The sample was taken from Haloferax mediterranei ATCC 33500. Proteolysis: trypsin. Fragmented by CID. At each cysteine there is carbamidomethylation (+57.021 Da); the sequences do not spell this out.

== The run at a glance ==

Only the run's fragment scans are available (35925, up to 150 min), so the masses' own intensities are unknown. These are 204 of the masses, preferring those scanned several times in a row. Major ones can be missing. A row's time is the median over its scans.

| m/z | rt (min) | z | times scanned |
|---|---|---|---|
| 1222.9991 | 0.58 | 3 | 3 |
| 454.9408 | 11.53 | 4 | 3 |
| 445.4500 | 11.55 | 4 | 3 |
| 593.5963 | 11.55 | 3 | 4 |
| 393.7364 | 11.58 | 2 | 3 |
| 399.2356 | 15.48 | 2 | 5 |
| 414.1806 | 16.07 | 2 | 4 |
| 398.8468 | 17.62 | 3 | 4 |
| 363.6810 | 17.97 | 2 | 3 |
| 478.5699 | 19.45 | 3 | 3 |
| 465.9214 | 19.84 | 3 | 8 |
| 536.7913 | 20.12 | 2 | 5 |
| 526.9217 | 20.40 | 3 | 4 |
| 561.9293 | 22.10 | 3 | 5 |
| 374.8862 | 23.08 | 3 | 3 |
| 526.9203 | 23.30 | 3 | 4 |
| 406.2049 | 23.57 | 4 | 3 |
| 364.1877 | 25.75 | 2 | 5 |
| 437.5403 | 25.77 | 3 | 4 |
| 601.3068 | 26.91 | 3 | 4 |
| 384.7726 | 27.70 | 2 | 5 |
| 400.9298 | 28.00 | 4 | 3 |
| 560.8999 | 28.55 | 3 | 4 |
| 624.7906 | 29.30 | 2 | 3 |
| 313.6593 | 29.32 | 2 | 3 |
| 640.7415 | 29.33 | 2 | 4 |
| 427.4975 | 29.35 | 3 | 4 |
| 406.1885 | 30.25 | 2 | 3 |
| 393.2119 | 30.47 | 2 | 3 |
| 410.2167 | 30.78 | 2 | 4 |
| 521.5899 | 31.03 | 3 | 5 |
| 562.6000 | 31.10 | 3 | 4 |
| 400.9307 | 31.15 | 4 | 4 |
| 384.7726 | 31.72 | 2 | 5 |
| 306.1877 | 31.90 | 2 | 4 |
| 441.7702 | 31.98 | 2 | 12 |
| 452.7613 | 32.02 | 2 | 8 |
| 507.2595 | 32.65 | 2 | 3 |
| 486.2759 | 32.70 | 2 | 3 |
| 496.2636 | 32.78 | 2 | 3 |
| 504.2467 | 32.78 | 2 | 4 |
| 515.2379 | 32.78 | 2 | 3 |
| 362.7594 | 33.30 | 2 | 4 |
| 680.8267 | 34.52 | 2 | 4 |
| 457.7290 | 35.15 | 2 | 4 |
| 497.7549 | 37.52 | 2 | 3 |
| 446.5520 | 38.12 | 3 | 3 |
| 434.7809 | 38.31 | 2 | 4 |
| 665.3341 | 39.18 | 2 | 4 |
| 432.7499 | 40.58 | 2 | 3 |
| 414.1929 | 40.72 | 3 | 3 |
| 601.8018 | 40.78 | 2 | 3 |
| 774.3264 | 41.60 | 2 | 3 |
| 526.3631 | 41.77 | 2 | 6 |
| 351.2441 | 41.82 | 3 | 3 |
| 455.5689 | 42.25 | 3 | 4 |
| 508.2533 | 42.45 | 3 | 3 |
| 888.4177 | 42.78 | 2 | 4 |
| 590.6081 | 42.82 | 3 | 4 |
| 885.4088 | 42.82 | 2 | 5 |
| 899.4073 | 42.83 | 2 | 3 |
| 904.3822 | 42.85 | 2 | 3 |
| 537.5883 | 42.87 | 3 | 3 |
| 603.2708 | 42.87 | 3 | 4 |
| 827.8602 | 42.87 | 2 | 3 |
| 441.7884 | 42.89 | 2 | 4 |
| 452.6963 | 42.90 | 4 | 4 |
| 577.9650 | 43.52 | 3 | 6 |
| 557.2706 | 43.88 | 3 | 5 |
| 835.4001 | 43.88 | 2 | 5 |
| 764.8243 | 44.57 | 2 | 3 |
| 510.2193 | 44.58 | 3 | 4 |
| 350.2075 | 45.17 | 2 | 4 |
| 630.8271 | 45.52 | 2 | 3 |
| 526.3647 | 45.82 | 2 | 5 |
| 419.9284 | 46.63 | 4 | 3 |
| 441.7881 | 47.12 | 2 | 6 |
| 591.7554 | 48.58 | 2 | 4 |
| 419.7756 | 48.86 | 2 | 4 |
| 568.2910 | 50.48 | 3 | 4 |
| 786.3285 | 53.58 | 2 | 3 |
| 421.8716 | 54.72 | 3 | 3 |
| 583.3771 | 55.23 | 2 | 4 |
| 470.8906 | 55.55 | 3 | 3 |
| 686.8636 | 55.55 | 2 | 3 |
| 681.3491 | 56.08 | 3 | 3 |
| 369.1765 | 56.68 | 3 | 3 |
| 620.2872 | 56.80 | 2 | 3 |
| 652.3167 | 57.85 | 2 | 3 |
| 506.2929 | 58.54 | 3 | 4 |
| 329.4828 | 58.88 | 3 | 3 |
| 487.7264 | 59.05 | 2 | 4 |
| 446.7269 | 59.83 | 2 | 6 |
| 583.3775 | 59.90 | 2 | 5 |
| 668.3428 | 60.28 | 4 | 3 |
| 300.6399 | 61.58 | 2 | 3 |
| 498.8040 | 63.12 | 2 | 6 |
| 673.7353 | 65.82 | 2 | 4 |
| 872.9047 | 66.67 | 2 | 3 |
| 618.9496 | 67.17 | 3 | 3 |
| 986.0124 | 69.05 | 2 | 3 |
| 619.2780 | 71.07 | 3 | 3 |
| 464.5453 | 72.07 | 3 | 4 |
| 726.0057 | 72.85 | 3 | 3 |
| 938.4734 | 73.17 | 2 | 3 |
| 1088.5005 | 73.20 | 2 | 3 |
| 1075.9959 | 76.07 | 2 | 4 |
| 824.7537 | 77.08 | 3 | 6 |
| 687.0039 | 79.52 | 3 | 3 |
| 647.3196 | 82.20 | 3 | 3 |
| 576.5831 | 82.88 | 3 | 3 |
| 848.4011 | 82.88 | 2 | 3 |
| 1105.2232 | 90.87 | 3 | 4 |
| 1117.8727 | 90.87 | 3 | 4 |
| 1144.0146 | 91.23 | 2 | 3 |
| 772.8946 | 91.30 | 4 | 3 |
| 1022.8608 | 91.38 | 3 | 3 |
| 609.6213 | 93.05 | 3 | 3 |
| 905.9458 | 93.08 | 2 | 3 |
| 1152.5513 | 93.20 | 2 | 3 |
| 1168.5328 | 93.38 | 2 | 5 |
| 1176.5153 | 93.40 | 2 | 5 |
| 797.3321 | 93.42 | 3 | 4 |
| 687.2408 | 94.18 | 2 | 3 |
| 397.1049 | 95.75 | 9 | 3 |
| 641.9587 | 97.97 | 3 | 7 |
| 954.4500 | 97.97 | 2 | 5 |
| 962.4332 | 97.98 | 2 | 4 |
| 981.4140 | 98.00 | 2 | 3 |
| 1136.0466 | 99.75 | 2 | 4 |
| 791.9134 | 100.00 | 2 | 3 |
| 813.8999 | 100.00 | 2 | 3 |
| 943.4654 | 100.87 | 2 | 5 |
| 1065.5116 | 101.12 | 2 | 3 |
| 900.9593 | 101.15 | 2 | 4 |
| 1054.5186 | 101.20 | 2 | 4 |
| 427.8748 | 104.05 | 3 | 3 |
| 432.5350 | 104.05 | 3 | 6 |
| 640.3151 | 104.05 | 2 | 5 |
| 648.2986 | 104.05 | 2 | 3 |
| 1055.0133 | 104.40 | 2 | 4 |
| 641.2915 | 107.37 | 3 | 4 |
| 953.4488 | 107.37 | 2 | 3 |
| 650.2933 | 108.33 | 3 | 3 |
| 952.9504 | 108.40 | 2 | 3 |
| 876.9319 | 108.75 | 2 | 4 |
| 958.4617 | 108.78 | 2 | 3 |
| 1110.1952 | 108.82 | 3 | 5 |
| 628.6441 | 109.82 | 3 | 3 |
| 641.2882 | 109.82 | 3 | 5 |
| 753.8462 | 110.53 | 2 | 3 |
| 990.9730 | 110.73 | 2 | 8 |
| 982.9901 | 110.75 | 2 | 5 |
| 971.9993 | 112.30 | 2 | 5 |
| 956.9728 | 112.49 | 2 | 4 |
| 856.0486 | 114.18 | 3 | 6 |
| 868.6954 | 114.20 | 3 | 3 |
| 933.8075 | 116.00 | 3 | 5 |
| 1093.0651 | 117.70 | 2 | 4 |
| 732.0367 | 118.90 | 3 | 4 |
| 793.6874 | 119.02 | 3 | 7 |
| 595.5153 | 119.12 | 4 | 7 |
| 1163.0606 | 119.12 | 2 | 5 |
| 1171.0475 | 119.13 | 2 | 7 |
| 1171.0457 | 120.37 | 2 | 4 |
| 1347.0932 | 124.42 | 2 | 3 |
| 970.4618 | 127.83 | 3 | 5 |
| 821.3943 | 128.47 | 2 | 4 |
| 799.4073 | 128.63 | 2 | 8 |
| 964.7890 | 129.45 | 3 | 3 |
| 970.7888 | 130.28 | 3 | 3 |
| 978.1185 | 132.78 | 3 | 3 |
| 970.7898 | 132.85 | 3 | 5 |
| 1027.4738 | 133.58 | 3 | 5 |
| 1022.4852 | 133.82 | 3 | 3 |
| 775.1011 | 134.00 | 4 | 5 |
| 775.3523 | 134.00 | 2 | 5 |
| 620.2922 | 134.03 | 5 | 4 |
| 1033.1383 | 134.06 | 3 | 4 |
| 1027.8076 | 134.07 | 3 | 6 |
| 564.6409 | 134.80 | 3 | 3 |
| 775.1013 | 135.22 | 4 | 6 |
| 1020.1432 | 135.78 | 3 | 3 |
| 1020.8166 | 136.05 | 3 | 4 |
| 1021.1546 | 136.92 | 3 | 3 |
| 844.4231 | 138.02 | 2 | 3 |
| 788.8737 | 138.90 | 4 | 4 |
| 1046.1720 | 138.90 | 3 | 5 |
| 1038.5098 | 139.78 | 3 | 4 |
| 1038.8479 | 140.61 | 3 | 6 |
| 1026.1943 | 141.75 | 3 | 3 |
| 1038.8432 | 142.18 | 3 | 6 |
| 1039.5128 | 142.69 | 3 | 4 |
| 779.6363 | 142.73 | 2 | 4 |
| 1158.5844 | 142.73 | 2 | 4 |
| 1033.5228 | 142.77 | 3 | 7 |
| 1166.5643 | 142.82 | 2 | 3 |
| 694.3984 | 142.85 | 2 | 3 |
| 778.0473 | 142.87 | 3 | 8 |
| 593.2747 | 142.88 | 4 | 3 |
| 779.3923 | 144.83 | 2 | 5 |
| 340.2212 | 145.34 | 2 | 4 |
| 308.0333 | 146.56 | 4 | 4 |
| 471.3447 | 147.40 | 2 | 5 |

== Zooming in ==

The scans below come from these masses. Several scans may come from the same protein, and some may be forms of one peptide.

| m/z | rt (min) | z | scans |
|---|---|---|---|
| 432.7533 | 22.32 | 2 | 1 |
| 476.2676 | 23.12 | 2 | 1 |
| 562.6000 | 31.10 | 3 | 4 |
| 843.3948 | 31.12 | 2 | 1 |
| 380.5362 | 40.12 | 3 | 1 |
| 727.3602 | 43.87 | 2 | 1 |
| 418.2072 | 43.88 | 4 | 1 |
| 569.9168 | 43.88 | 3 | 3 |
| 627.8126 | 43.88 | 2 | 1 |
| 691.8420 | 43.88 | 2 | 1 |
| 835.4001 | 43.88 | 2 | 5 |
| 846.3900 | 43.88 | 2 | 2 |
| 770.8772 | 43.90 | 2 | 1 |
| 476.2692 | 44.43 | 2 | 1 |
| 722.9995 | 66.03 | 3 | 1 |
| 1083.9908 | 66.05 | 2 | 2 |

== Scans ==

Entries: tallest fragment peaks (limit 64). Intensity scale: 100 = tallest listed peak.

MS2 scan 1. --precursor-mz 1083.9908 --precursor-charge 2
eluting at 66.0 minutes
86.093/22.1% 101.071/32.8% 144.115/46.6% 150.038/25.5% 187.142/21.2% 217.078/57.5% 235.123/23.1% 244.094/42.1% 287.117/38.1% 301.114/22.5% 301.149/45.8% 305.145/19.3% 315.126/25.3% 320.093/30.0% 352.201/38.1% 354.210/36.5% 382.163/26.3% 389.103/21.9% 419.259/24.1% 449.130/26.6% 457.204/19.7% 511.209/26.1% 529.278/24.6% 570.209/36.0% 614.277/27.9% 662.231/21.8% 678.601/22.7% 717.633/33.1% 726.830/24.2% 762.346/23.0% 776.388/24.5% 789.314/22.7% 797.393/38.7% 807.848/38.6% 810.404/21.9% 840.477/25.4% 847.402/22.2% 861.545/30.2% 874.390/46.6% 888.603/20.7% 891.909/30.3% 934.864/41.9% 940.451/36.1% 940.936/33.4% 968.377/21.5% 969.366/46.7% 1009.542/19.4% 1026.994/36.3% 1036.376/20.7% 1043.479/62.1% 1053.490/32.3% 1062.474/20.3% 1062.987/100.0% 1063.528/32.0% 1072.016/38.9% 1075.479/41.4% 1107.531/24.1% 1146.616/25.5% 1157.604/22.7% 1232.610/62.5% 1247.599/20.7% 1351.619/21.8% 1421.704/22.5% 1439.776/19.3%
Proposed peptide: ESAQDGM[+15.9949]SIELHPGAK[+43.0058]AYFG
ID confidence: possible, 40%
Fragment ions:
ion	m/z
y4	457.20
y11	1232.61
y17(2+)	940.45
b2	217.08
b6-H2O	570.21
precursor-NH3(2+)	1075.48
Imm-L/I	86.09
Imm-Q	101.07

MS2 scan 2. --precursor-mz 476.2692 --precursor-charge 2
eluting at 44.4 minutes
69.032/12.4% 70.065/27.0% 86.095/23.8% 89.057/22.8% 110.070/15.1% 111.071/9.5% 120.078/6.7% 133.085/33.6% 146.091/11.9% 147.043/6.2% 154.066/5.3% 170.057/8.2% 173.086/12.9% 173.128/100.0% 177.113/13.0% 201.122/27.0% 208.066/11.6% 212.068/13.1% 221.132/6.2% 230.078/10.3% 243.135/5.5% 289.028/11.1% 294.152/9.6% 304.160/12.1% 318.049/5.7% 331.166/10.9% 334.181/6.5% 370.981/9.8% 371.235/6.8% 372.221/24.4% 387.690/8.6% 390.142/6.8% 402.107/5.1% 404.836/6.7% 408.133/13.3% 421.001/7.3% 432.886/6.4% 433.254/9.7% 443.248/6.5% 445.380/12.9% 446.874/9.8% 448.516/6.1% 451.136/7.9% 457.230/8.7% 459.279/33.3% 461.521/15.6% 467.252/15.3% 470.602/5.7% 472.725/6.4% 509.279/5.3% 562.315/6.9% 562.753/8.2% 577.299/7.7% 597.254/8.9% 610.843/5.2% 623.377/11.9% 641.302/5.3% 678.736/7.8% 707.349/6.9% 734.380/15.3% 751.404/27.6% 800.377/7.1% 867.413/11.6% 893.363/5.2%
Proposed peptide: SIELHPGAK
ID confidence: probable, 90%
Fragment ions:
ion	m/z
y4	372.22
y5	509.28
y7	751.40
b2	201.12
b4	443.25
b7	734.38
a2	173.13
precursor-H2O(2+)	467.25
Imm-P	70.07
Imm-L/I	86.10
Imm-H	110.07

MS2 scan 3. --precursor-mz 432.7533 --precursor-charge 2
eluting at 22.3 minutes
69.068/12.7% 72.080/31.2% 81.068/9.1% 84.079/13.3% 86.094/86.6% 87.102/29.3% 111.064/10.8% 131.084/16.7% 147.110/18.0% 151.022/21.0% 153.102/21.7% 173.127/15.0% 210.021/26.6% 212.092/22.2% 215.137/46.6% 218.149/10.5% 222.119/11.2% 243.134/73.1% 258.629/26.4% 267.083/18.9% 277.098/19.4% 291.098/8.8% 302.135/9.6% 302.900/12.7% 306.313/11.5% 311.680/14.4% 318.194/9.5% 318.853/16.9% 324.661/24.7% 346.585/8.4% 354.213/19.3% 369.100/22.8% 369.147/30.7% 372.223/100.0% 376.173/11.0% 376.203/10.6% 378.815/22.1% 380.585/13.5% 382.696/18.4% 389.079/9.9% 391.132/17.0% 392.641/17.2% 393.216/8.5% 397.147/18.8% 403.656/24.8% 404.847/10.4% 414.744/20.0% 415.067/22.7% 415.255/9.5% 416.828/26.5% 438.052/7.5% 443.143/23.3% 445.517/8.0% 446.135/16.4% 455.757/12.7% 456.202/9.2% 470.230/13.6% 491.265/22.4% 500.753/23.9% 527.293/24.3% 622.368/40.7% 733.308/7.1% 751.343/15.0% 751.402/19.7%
Proposed peptide: IELHPGAK
ID confidence: probable, 95%
Fragment ions:
ion	m/z
y1	147.11
y2	218.15
y4	372.22
y6	622.37
y7	751.40
y7(2+)	376.20
b2	243.13
y4-H2O	354.21
a2	215.14
Imm-L/I	86.09

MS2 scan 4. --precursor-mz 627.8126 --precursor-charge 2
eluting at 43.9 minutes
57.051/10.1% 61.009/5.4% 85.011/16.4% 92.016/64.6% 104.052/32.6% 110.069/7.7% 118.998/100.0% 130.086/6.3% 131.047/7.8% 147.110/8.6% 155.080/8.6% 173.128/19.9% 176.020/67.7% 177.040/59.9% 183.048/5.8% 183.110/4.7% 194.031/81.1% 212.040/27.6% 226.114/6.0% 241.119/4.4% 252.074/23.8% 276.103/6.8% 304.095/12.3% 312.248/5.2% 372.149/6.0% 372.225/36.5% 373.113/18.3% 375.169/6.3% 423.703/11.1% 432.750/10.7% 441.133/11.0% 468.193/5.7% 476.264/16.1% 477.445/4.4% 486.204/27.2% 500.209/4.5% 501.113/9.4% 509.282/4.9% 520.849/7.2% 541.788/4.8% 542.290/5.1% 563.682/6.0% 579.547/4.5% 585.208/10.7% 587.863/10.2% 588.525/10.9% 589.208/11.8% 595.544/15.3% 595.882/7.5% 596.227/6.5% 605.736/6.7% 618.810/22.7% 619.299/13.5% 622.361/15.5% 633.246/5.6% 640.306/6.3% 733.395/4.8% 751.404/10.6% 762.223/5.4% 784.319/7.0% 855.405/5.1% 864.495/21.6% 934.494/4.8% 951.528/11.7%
Compared with scan 2, this peptide measures about 303.09 Da heavier. Recurring here: scan 2's y4, y5 and y7.
Proposed peptide: DGMSIELHPGAK
ID confidence: confident, 99%
Fragment ions:
ion	m/z
y1	147.11
y4	372.23
y5	509.28
y6	622.36
y7	751.40
y8	864.50
y8(2+)	432.75
y9	951.53
y9(2+)	476.26
y10(2+)	541.79
b3	304.10
b6	633.25
y1-NH3	130.09
y7-H2O	733.40
y9-NH3	934.49
b4-H2O	373.11
b5-H2O	486.20
a3	276.10
precursor-H2O(2+)	618.81
precursor-NH3(2+)	619.30
Imm-M	104.05
Imm-H	110.07
y10(2+) isotope	542.29

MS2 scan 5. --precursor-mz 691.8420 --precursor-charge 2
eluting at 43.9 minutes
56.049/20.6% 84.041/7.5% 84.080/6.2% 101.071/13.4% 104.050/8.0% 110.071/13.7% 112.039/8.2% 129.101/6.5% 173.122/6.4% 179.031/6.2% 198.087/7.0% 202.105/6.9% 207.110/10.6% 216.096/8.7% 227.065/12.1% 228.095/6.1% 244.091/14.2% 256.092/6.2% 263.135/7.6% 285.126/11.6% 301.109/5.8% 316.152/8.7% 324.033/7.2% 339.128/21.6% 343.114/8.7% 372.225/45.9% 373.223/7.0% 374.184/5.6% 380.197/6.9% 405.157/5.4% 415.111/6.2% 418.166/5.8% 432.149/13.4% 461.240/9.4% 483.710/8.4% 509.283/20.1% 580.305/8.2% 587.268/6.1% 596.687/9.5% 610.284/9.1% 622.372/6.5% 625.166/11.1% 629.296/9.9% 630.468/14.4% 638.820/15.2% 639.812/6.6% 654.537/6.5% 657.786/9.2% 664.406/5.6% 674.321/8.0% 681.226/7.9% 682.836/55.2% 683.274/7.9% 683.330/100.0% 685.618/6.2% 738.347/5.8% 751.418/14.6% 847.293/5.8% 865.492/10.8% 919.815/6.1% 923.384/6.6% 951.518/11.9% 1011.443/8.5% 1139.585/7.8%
Compared with scan 4, the neutral mass is about 128.06 Da heavier. Shared peaks include scan 4's y4, y5, y6, y7 and y9. Moved by the same mass: scan 4's b3 to 432.15 (b4 here).
Proposed peptide: QDGMSIELHPGAK
ID confidence: confident, 99%
Fragment ions:
ion	m/z
y4	372.23
y5	509.28
y6	622.37
y7	751.42
y9	951.52
y11	1139.59
b2	244.09
b3	301.11
b4	432.15
b9	1011.44
y1-H2O	129.10
b2-NH3	227.07
b12-NH3(2+)	610.28
a1	101.07
a2	216.10
precursor-H2O(2+)	682.84
precursor-NH3(2+)	683.33
Imm-K-NH3	84.08
Imm-M	104.05
Imm-H	110.07

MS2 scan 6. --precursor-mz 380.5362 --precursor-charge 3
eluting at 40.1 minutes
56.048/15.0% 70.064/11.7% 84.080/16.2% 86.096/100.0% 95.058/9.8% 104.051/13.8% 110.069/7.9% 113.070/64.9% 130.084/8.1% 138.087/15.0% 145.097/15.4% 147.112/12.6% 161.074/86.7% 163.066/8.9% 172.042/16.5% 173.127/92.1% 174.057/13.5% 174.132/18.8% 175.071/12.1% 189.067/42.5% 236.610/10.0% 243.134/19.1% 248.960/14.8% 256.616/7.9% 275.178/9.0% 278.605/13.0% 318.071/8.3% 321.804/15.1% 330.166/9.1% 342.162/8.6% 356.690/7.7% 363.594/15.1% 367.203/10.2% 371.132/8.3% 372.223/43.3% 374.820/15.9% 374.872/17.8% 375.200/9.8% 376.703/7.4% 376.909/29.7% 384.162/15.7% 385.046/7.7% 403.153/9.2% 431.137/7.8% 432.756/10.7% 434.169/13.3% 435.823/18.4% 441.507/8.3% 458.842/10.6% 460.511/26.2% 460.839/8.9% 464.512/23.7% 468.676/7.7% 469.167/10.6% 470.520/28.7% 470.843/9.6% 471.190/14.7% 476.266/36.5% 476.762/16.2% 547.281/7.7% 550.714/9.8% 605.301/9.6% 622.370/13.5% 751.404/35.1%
Relative to scan 4, the neutral mass is about 115.02 Da lighter. The peaks in common include that scan's y1, y4, y6, y7, y8(2+) and y9(2+). Shifted by that mass: scan 4's b3 to 189.07 (b2 here).
Proposed peptide: GMSIELHPGAK
ID confidence: confident, 99%
Fragment ions:
ion	m/z
y1	147.11
y3(2+)	138.09
y4	372.22
y6	622.37
y7	751.40
y8(2+)	432.76
y9(2+)	476.27
b2	189.07
y1-NH3	130.08
y7-H2O(2+)	367.20
a2	161.07
int SIE	330.17
Imm-P	70.06
Imm-K-NH3	84.08
Imm-L/I	86.10
Imm-M	104.05
Imm-H	110.07

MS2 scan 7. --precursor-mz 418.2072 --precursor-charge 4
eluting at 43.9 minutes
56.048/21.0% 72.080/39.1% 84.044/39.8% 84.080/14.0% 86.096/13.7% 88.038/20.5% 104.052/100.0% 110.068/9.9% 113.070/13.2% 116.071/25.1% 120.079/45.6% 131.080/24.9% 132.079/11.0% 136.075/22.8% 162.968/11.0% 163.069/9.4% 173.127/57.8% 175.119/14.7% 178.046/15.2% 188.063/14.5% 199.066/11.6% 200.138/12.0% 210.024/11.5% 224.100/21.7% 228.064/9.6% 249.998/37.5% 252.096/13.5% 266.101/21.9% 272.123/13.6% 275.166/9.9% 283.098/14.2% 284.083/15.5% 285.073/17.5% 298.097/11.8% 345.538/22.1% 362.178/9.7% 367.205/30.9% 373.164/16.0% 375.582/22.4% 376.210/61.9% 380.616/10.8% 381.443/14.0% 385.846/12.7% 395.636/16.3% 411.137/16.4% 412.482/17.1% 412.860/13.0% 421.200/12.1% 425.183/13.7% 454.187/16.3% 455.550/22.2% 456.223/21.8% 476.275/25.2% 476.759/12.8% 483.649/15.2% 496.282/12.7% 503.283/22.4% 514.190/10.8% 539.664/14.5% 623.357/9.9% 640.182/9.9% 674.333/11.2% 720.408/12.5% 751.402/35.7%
Proposed peptide: ESAQDGMSIELHPGAK
ID confidence: possible, 60%
Fragment ions:
ion	m/z
y7	751.40
y7(2+)	376.21
y9(2+)	476.28
y2-H2O	200.14
y7-H2O(2+)	367.21
Imm-E-H2O	84.04
Imm-K-NH3	84.08
Imm-L/I	86.10
Imm-D	88.04
Imm-M	104.05

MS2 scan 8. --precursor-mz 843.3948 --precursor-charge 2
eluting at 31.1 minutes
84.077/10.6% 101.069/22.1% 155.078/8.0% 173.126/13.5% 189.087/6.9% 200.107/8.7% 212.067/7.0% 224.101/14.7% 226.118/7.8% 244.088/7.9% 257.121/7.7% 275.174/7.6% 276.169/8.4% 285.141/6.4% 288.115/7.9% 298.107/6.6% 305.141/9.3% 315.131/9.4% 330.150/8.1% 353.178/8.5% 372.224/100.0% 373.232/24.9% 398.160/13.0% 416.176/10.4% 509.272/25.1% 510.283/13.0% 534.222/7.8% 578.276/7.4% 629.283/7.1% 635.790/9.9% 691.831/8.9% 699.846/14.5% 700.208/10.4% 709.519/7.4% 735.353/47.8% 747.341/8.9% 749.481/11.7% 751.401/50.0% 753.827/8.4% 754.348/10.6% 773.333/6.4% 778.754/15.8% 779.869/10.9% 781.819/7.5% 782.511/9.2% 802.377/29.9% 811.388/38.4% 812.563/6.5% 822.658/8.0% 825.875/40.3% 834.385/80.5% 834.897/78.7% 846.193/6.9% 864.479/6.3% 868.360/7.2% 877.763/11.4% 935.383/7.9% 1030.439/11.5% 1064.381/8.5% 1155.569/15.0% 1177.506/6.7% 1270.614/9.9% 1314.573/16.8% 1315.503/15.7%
Relative to scan 5, this peptide measures about 303.11 Da heavier. Shared peaks include that scan's y4 and y7. Shifted by that mass: scan 5's b9 to 1314.57 (b12 here).
Proposed peptide: ESAQDGM[+15.9949]SIELHPGAK
ID confidence: confident, 99%
Fragment ions:
ion	m/z
y3	275.17
y4	372.22
y7	751.40
y8	864.48
y11	1155.57
y12	1270.61
y13(2+)	699.85
y14(2+)	735.35
b3	288.12
b4	416.18
b9	935.38
b11	1177.51
b12	1314.57
b4-H2O	398.16
a2	189.09
precursor-H2O(2+)	834.39
int PGA	226.12
int AQD	315.13

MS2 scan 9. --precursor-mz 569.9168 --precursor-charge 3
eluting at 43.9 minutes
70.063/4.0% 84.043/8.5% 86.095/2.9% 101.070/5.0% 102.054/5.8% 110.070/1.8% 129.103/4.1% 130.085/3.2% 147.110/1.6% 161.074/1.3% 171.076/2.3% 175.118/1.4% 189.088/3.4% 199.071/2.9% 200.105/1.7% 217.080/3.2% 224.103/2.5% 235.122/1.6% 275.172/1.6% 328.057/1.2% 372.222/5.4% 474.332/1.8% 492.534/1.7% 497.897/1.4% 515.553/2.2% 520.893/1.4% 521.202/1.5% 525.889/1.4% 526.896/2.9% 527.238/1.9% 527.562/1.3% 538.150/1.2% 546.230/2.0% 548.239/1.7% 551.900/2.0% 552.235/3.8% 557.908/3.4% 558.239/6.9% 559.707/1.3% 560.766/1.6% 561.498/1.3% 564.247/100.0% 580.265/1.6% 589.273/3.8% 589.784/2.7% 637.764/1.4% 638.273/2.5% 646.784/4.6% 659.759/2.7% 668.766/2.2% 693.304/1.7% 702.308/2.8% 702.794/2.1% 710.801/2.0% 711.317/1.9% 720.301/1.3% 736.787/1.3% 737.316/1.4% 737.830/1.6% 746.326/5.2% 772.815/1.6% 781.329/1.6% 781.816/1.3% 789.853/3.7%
Against scan 8, the neutral mass is about 21.95 Da heavier. The peaks in common include that scan's y3 and y4. Shifted by that mass, divided by the ion's charge: scan 8's y14(2+) to 746.33.
Proposed peptide: ESAQDGMSIELHPGAK plus a calcium ion in place of two protons (+37.947 Da), site not determined
ID confidence: probable, 90%
Fragment ions:
ion	m/z
y1	147.11
y3	275.17
y4	372.22
y10(2+)	560.77
y11(2+)	589.27
y12(2+)	646.78
y13(2+)	710.80
y14(2+)	746.33
y15(2+)	789.85
b2	217.08
b12(2+)	668.77
b15(2+)	781.33
y1-H2O	129.10
y1-NH3	130.09
y11-H2O(2+)	580.27
y12-NH3(2+)	638.27
y13-NH3(2+)	702.31
y14-H2O(2+)	737.32
y14-NH3(2+)	737.83
b2-H2O	199.07
b12-H2O(2+)	659.76
b14-H2O(2+)	736.79
b15-NH3(2+)	772.82
a1	102.05
a2	189.09
precursor-NH3(3+)	564.25
int AQ	200.11
int HP	235.12
Imm-P	70.06
Imm-E-H2O	84.04
Imm-L/I	86.10
Imm-Q	101.07
Imm-H	110.07

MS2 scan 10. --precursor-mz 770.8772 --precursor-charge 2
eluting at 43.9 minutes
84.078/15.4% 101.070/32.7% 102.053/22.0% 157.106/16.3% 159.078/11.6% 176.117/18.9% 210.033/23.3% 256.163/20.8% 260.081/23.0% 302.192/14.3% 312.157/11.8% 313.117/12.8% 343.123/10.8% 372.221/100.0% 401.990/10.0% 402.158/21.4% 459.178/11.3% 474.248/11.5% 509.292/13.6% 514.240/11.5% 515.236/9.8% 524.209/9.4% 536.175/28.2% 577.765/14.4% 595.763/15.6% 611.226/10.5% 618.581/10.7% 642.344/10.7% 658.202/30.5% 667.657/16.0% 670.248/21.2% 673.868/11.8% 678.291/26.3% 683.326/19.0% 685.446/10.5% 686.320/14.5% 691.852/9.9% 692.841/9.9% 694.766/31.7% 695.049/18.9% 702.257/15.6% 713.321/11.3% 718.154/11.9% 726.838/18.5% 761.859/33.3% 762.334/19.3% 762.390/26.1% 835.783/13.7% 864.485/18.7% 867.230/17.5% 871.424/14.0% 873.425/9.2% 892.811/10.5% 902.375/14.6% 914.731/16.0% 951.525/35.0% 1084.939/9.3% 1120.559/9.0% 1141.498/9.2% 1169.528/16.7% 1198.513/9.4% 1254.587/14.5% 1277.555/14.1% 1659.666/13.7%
Relative to scan 5, this peptide measures about 158.07 Da heavier. Shared peaks include scan 5's y4, y5 and y9. Moved by the same mass: that scan's b2 to 402.16 (b4 here), b3 to 459.18 (b5 here), b9 to 1169.53 (b11 here).
Proposed peptide: SAQDGMSIELHPGAK
ID confidence: confident, 99%
Fragment ions:
ion	m/z
y4	372.22
y5	509.29
y8	864.49
y9	951.53
y13(2+)	691.85
b2	159.08
b4	402.16
b5	459.18
b11	1169.53
y13-NH3(2+)	683.33
precursor-H2O(2+)	761.86
Imm-Q	101.07

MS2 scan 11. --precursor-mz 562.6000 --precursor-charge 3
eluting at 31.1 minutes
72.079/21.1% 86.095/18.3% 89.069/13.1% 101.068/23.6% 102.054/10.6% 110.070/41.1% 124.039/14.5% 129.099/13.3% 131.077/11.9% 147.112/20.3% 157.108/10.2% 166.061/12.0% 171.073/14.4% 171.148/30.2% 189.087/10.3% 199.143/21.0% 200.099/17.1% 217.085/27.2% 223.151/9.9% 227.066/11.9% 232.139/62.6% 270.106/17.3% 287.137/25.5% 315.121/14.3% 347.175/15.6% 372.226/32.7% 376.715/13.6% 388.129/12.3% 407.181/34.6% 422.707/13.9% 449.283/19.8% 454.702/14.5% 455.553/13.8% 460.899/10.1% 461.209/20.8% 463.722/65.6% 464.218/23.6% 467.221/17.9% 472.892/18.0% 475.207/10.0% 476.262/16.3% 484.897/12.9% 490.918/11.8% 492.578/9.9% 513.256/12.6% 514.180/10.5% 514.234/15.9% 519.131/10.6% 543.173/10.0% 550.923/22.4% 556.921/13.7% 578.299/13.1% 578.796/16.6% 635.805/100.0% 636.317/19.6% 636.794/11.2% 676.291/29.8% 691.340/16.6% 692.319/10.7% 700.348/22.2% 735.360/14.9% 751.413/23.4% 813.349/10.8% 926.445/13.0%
Same neutral mass as scan 8, in a different charge state and at about the same time. Shared peaks include scan 8's y4, y7 and y14(2+).
Proposed peptide: ESAQDGM[+15.9949]SIELHPGAK
ID confidence: probable, 90%
Fragment ions:
ion	m/z
y1	147.11
y4	372.23
y7	751.41
y9(2+)	476.26
y11(2+)	578.30
y12(2+)	635.81
y14(2+)	735.36
b2	217.09
b3-H2O	270.11
b5-NH3	514.18
a1	102.05
a2	189.09
precursor-NH3(3+)	556.92
int SAQ	287.14
Imm-L/I	86.10
Imm-H	110.07
y11(2+) isotope	578.80

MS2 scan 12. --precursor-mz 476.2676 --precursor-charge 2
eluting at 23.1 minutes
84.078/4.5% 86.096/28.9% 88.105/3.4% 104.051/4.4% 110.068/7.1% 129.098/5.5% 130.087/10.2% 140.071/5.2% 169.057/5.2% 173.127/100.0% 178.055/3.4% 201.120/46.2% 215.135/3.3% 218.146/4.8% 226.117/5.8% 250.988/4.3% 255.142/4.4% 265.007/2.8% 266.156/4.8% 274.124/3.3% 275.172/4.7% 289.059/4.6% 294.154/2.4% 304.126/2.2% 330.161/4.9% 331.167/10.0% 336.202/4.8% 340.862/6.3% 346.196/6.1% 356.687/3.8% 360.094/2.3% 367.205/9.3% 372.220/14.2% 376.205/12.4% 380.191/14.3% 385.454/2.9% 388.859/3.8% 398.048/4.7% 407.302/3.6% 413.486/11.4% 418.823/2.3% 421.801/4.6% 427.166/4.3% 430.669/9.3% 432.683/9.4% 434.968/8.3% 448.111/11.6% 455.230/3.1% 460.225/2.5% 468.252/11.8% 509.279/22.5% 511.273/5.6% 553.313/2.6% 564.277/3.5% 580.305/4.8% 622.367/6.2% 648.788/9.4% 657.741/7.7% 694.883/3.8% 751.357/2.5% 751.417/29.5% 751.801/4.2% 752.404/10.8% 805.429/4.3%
Same precursor as scan 2, but 21 min earlier. The peaks in common include scan 2's b2, y4, y5 and y7.
Proposed peptide: SIELHPGAK
ID confidence: confident, 99%
Fragment ions:
ion	m/z
y2	218.15
y3	275.17
y4	372.22
y5	509.28
y5(2+)	255.14
y6	622.37
y7	751.42
y7(2+)	376.21
b2	201.12
b3	330.16
b5	580.31
b8	805.43
y1-NH3	130.09
y7-H2O(2+)	367.21
a2	173.13
int PGA	226.12
int ELH	380.19
Imm-L/I	86.10
Imm-H	110.07

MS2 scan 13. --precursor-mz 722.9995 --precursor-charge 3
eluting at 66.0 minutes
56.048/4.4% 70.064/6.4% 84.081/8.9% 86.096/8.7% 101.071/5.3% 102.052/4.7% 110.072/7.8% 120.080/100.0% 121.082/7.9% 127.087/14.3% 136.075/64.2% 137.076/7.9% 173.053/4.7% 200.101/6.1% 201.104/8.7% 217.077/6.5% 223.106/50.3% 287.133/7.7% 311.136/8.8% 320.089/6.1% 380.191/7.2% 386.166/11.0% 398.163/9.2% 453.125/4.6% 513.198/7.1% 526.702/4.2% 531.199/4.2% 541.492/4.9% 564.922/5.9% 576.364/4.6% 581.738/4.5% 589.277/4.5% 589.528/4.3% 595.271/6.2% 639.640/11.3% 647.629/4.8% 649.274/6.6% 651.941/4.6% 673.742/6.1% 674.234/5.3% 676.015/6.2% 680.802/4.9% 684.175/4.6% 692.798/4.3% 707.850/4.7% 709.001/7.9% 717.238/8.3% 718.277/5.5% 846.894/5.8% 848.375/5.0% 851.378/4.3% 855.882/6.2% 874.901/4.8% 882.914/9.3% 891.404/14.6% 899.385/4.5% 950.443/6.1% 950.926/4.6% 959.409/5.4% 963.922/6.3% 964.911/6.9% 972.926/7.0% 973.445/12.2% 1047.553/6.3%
Proposed peptide: ESAQDGM[+15.9949]SIELHPGAK[+43.0058]AYFG
ID confidence: possible, 40%
Fragment ions:
ion	m/z
y2	223.11
y3	386.17
b2	217.08
b5	531.20
b16(2+)	855.88
b17(2+)	891.40
b18(2+)	972.93
y9-NH3	973.45
y13-H2O(2+)	707.85
b4-H2O	398.16
b5-H2O	513.20
b7-H2O	717.24
b12-NH3(2+)	649.27
b16-H2O(2+)	846.89
b18-H2O(2+)	963.92
a1	102.05
int DG	173.05
int AQ	200.10
int SAQ	287.13
int YF	311.14
int DGM[+15.9949]	320.09
int ELH	380.19
Imm-P	70.06
Imm-L/I	86.10
Imm-Q	101.07
Imm-H	110.07
Imm-F	120.08
Imm-Y	136.08
Imm-F isotope	121.08

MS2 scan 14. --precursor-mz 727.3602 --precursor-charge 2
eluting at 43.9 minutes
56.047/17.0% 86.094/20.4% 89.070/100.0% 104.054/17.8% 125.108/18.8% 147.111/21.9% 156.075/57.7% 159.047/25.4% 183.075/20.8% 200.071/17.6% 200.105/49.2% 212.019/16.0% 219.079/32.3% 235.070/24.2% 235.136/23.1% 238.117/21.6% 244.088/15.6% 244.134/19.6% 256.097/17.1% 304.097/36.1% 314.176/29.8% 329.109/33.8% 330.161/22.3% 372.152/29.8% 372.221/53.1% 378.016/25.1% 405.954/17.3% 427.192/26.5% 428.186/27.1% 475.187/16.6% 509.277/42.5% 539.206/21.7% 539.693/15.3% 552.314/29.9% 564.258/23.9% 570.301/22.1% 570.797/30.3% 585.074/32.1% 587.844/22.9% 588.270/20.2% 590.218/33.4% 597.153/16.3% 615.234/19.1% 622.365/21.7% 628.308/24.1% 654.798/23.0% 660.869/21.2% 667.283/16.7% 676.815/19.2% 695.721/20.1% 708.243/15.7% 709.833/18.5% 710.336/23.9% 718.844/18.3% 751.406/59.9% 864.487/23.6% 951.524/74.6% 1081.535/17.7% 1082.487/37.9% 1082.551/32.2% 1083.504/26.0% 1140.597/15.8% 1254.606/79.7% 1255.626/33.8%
Against scan 5, the neutral mass is about 71.04 Da heavier. Recurring here: that scan's y4, y5, y6, y7 and y9. Moved by the same mass: scan 5's b3 to 372.15 (b4 here), b9 to 1082.49 (b10 here).
Proposed peptide: AQDGMSIELHPGAK
ID confidence: confident, 99%
Fragment ions:
ion	m/z
y1	147.11
y4	372.22
y5	509.28
y6	622.37
y7	751.41
y8	864.49
y9	951.52
y10	1082.55
y11(2+)	570.30
y12	1254.61
b2	200.11
b4	372.15
b6	590.22
b10	1082.49
b2-NH3	183.08
precursor-NH3(2+)	718.84
int DGM	304.10
int SIE	330.16
Imm-L/I	86.09
Imm-M	104.05
y11(2+) isotope	570.80

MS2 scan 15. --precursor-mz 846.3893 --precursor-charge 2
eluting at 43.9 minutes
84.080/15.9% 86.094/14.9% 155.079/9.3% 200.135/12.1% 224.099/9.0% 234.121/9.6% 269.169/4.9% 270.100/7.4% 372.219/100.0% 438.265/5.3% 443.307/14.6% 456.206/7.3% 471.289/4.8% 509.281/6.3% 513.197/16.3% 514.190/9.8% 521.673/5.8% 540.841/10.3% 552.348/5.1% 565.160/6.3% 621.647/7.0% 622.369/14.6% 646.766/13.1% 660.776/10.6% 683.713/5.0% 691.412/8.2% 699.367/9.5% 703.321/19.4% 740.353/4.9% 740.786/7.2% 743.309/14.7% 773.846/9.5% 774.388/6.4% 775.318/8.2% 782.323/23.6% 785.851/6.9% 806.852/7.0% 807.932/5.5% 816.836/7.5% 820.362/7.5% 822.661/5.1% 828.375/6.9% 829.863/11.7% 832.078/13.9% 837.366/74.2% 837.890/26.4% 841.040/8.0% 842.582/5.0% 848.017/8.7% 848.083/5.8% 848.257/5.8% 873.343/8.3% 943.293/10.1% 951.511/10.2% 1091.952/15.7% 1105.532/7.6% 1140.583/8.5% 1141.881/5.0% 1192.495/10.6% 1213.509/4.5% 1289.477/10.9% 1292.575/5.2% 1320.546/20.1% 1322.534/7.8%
Proposed peptide: ESAQDGMSIELHPGAK with a sodium ion in place of a proton (+21.982 Da); the site is not settled
ID confidence: unlikely, 25%
Fragment ions:
ion	m/z
y4	372.22
y5	509.28
y6	622.37
y9	951.51
b12	1320.55
b12(2+)	660.78
precursor-H2O(2+)	837.37
precursor-NH3(2+)	837.89
Imm-K-NH3	84.08
Imm-L/I	86.09

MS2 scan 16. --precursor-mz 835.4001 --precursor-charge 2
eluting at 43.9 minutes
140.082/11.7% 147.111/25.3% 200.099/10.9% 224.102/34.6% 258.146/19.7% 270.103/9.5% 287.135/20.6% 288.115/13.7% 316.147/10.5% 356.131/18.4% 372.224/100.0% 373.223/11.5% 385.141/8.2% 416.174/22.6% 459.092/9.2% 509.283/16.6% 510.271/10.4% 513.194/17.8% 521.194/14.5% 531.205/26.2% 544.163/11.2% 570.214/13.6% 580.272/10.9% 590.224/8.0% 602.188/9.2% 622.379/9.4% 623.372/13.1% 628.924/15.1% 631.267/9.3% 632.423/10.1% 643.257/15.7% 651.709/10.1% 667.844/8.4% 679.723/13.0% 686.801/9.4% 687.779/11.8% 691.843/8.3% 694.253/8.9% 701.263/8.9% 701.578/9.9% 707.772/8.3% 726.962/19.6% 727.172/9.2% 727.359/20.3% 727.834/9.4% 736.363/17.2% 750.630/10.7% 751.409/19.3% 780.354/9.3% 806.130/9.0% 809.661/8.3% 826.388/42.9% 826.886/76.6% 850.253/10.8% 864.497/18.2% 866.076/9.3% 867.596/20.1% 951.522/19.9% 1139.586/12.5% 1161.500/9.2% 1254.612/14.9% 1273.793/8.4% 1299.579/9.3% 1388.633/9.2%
Compared with scan 8, this peptide measures about 15.99 Da lighter. Recurring here: that scan's b3, b4, y4, y7 and y8. Moved by the same mass, divided by the ion's charge: that scan's b11 to 1161.50, y11 to 1139.59, y12 to 1254.61, y13(2+) to 691.84, y14(2+) to 727.36.
Proposed peptide: ESAQDGMSIELHPGAK
ID confidence: confident, 99%
Fragment ions:
ion	m/z
y1	147.11
y4	372.22
y5	509.28
y7	751.41
y8	864.50
y9	951.52
y11	1139.59
y12	1254.61
y13(2+)	691.84
y14(2+)	727.36
b3	288.12
b4	416.17
b5	531.21
b11	1161.50
y3-NH3	258.15
b5-H2O	513.19
b6-H2O	570.21
b7-H2O	701.26
precursor-H2O(2+)	826.39
precursor-NH3(2+)	826.89
int SAQ	287.14

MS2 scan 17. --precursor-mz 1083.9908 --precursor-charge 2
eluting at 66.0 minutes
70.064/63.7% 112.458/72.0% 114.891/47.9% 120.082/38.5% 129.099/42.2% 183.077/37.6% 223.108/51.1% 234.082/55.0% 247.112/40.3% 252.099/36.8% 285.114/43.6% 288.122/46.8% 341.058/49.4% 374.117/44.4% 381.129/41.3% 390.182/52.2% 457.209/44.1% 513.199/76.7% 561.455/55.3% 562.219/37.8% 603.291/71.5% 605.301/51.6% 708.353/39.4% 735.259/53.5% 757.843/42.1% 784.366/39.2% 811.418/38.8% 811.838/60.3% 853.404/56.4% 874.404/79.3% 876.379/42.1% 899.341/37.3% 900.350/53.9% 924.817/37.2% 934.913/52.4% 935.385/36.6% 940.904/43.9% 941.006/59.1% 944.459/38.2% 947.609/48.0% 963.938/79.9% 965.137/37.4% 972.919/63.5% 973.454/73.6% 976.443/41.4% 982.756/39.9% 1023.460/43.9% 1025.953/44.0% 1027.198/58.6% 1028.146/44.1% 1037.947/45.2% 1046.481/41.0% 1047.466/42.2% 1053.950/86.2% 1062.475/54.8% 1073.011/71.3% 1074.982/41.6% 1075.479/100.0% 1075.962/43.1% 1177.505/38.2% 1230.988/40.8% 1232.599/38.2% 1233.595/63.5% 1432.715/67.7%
Proposed peptide: ESAQDGM[+15.9949]SIELHPGAK[+43.0058]AYFG
ID confidence: possible, 40%
Fragment ions:
ion	m/z
y2	223.11
y4	457.21
y8	853.40
y11	1232.60
y13	1432.72
b3	288.12
b7	735.26
b9	935.39
b11	1177.51
b19(2+)	1046.48
y9-NH3	973.45
y13-NH3(2+)	708.35
b5-H2O	513.20
b18-H2O(2+)	963.94
b19-NH3(2+)	1037.95
precursor-H2O(2+)	1074.98
precursor-NH3(2+)	1075.48
Imm-P	70.06
Imm-F	120.08

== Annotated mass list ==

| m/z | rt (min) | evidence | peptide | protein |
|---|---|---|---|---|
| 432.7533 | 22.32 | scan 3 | IELHPGAK | imp |
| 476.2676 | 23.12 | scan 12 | SIELHPGAK | imp |
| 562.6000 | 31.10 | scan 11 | ESAQDGM[+15.9949]SIELHPGAK | imp |
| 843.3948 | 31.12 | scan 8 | ESAQDGM[+15.9949]SIELHPGAK | imp |
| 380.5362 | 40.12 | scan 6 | GMSIELHPGAK | imp |
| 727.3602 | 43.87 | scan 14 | AQDGMSIELHPGAK | imp |
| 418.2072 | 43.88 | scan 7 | ESAQDGMSIELHPGAK (uncertain) | imp, if the peptide is right |
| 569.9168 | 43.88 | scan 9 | ESAQDGMSIELHPGAK with a calcium ion in place of two protons (+37.947 Da); the site is not settled | imp |
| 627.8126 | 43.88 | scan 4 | DGMSIELHPGAK | imp |
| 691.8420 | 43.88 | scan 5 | QDGMSIELHPGAK | imp |
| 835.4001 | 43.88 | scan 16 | ESAQDGMSIELHPGAK | imp |
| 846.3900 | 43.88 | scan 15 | ESAQDGMSIELHPGAK, carrying a sodium ion in place of a proton (+21.982 Da) at an undetermined site (only a guess) | imp, if the peptide is right |
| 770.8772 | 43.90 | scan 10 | SAQDGMSIELHPGAK | imp |
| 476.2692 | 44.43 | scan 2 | SIELHPGAK | imp |
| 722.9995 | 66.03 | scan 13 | ESAQDGM[+15.9949]SIELHPGAK[+43.0058]AYFG (only a guess) | imp, if the peptide is right |
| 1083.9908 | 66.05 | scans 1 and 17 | ESAQDGM[+15.9949]SIELHPGAK[+43.0058]AYFG (only a guess) | imp, if the peptide is right |

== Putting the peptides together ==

- Scans 2, 3, 4, 5, 6, 8, 9, 10, 11, 12, 14 and 16: 8 peptides of C4-dicarboxylate ABC transporter substrate-binding protein (imp, I3R8S8). These scans cover residues 317-332 of its 336 residues. Scans 1, 7, 13, 15 and 17 may belong here too.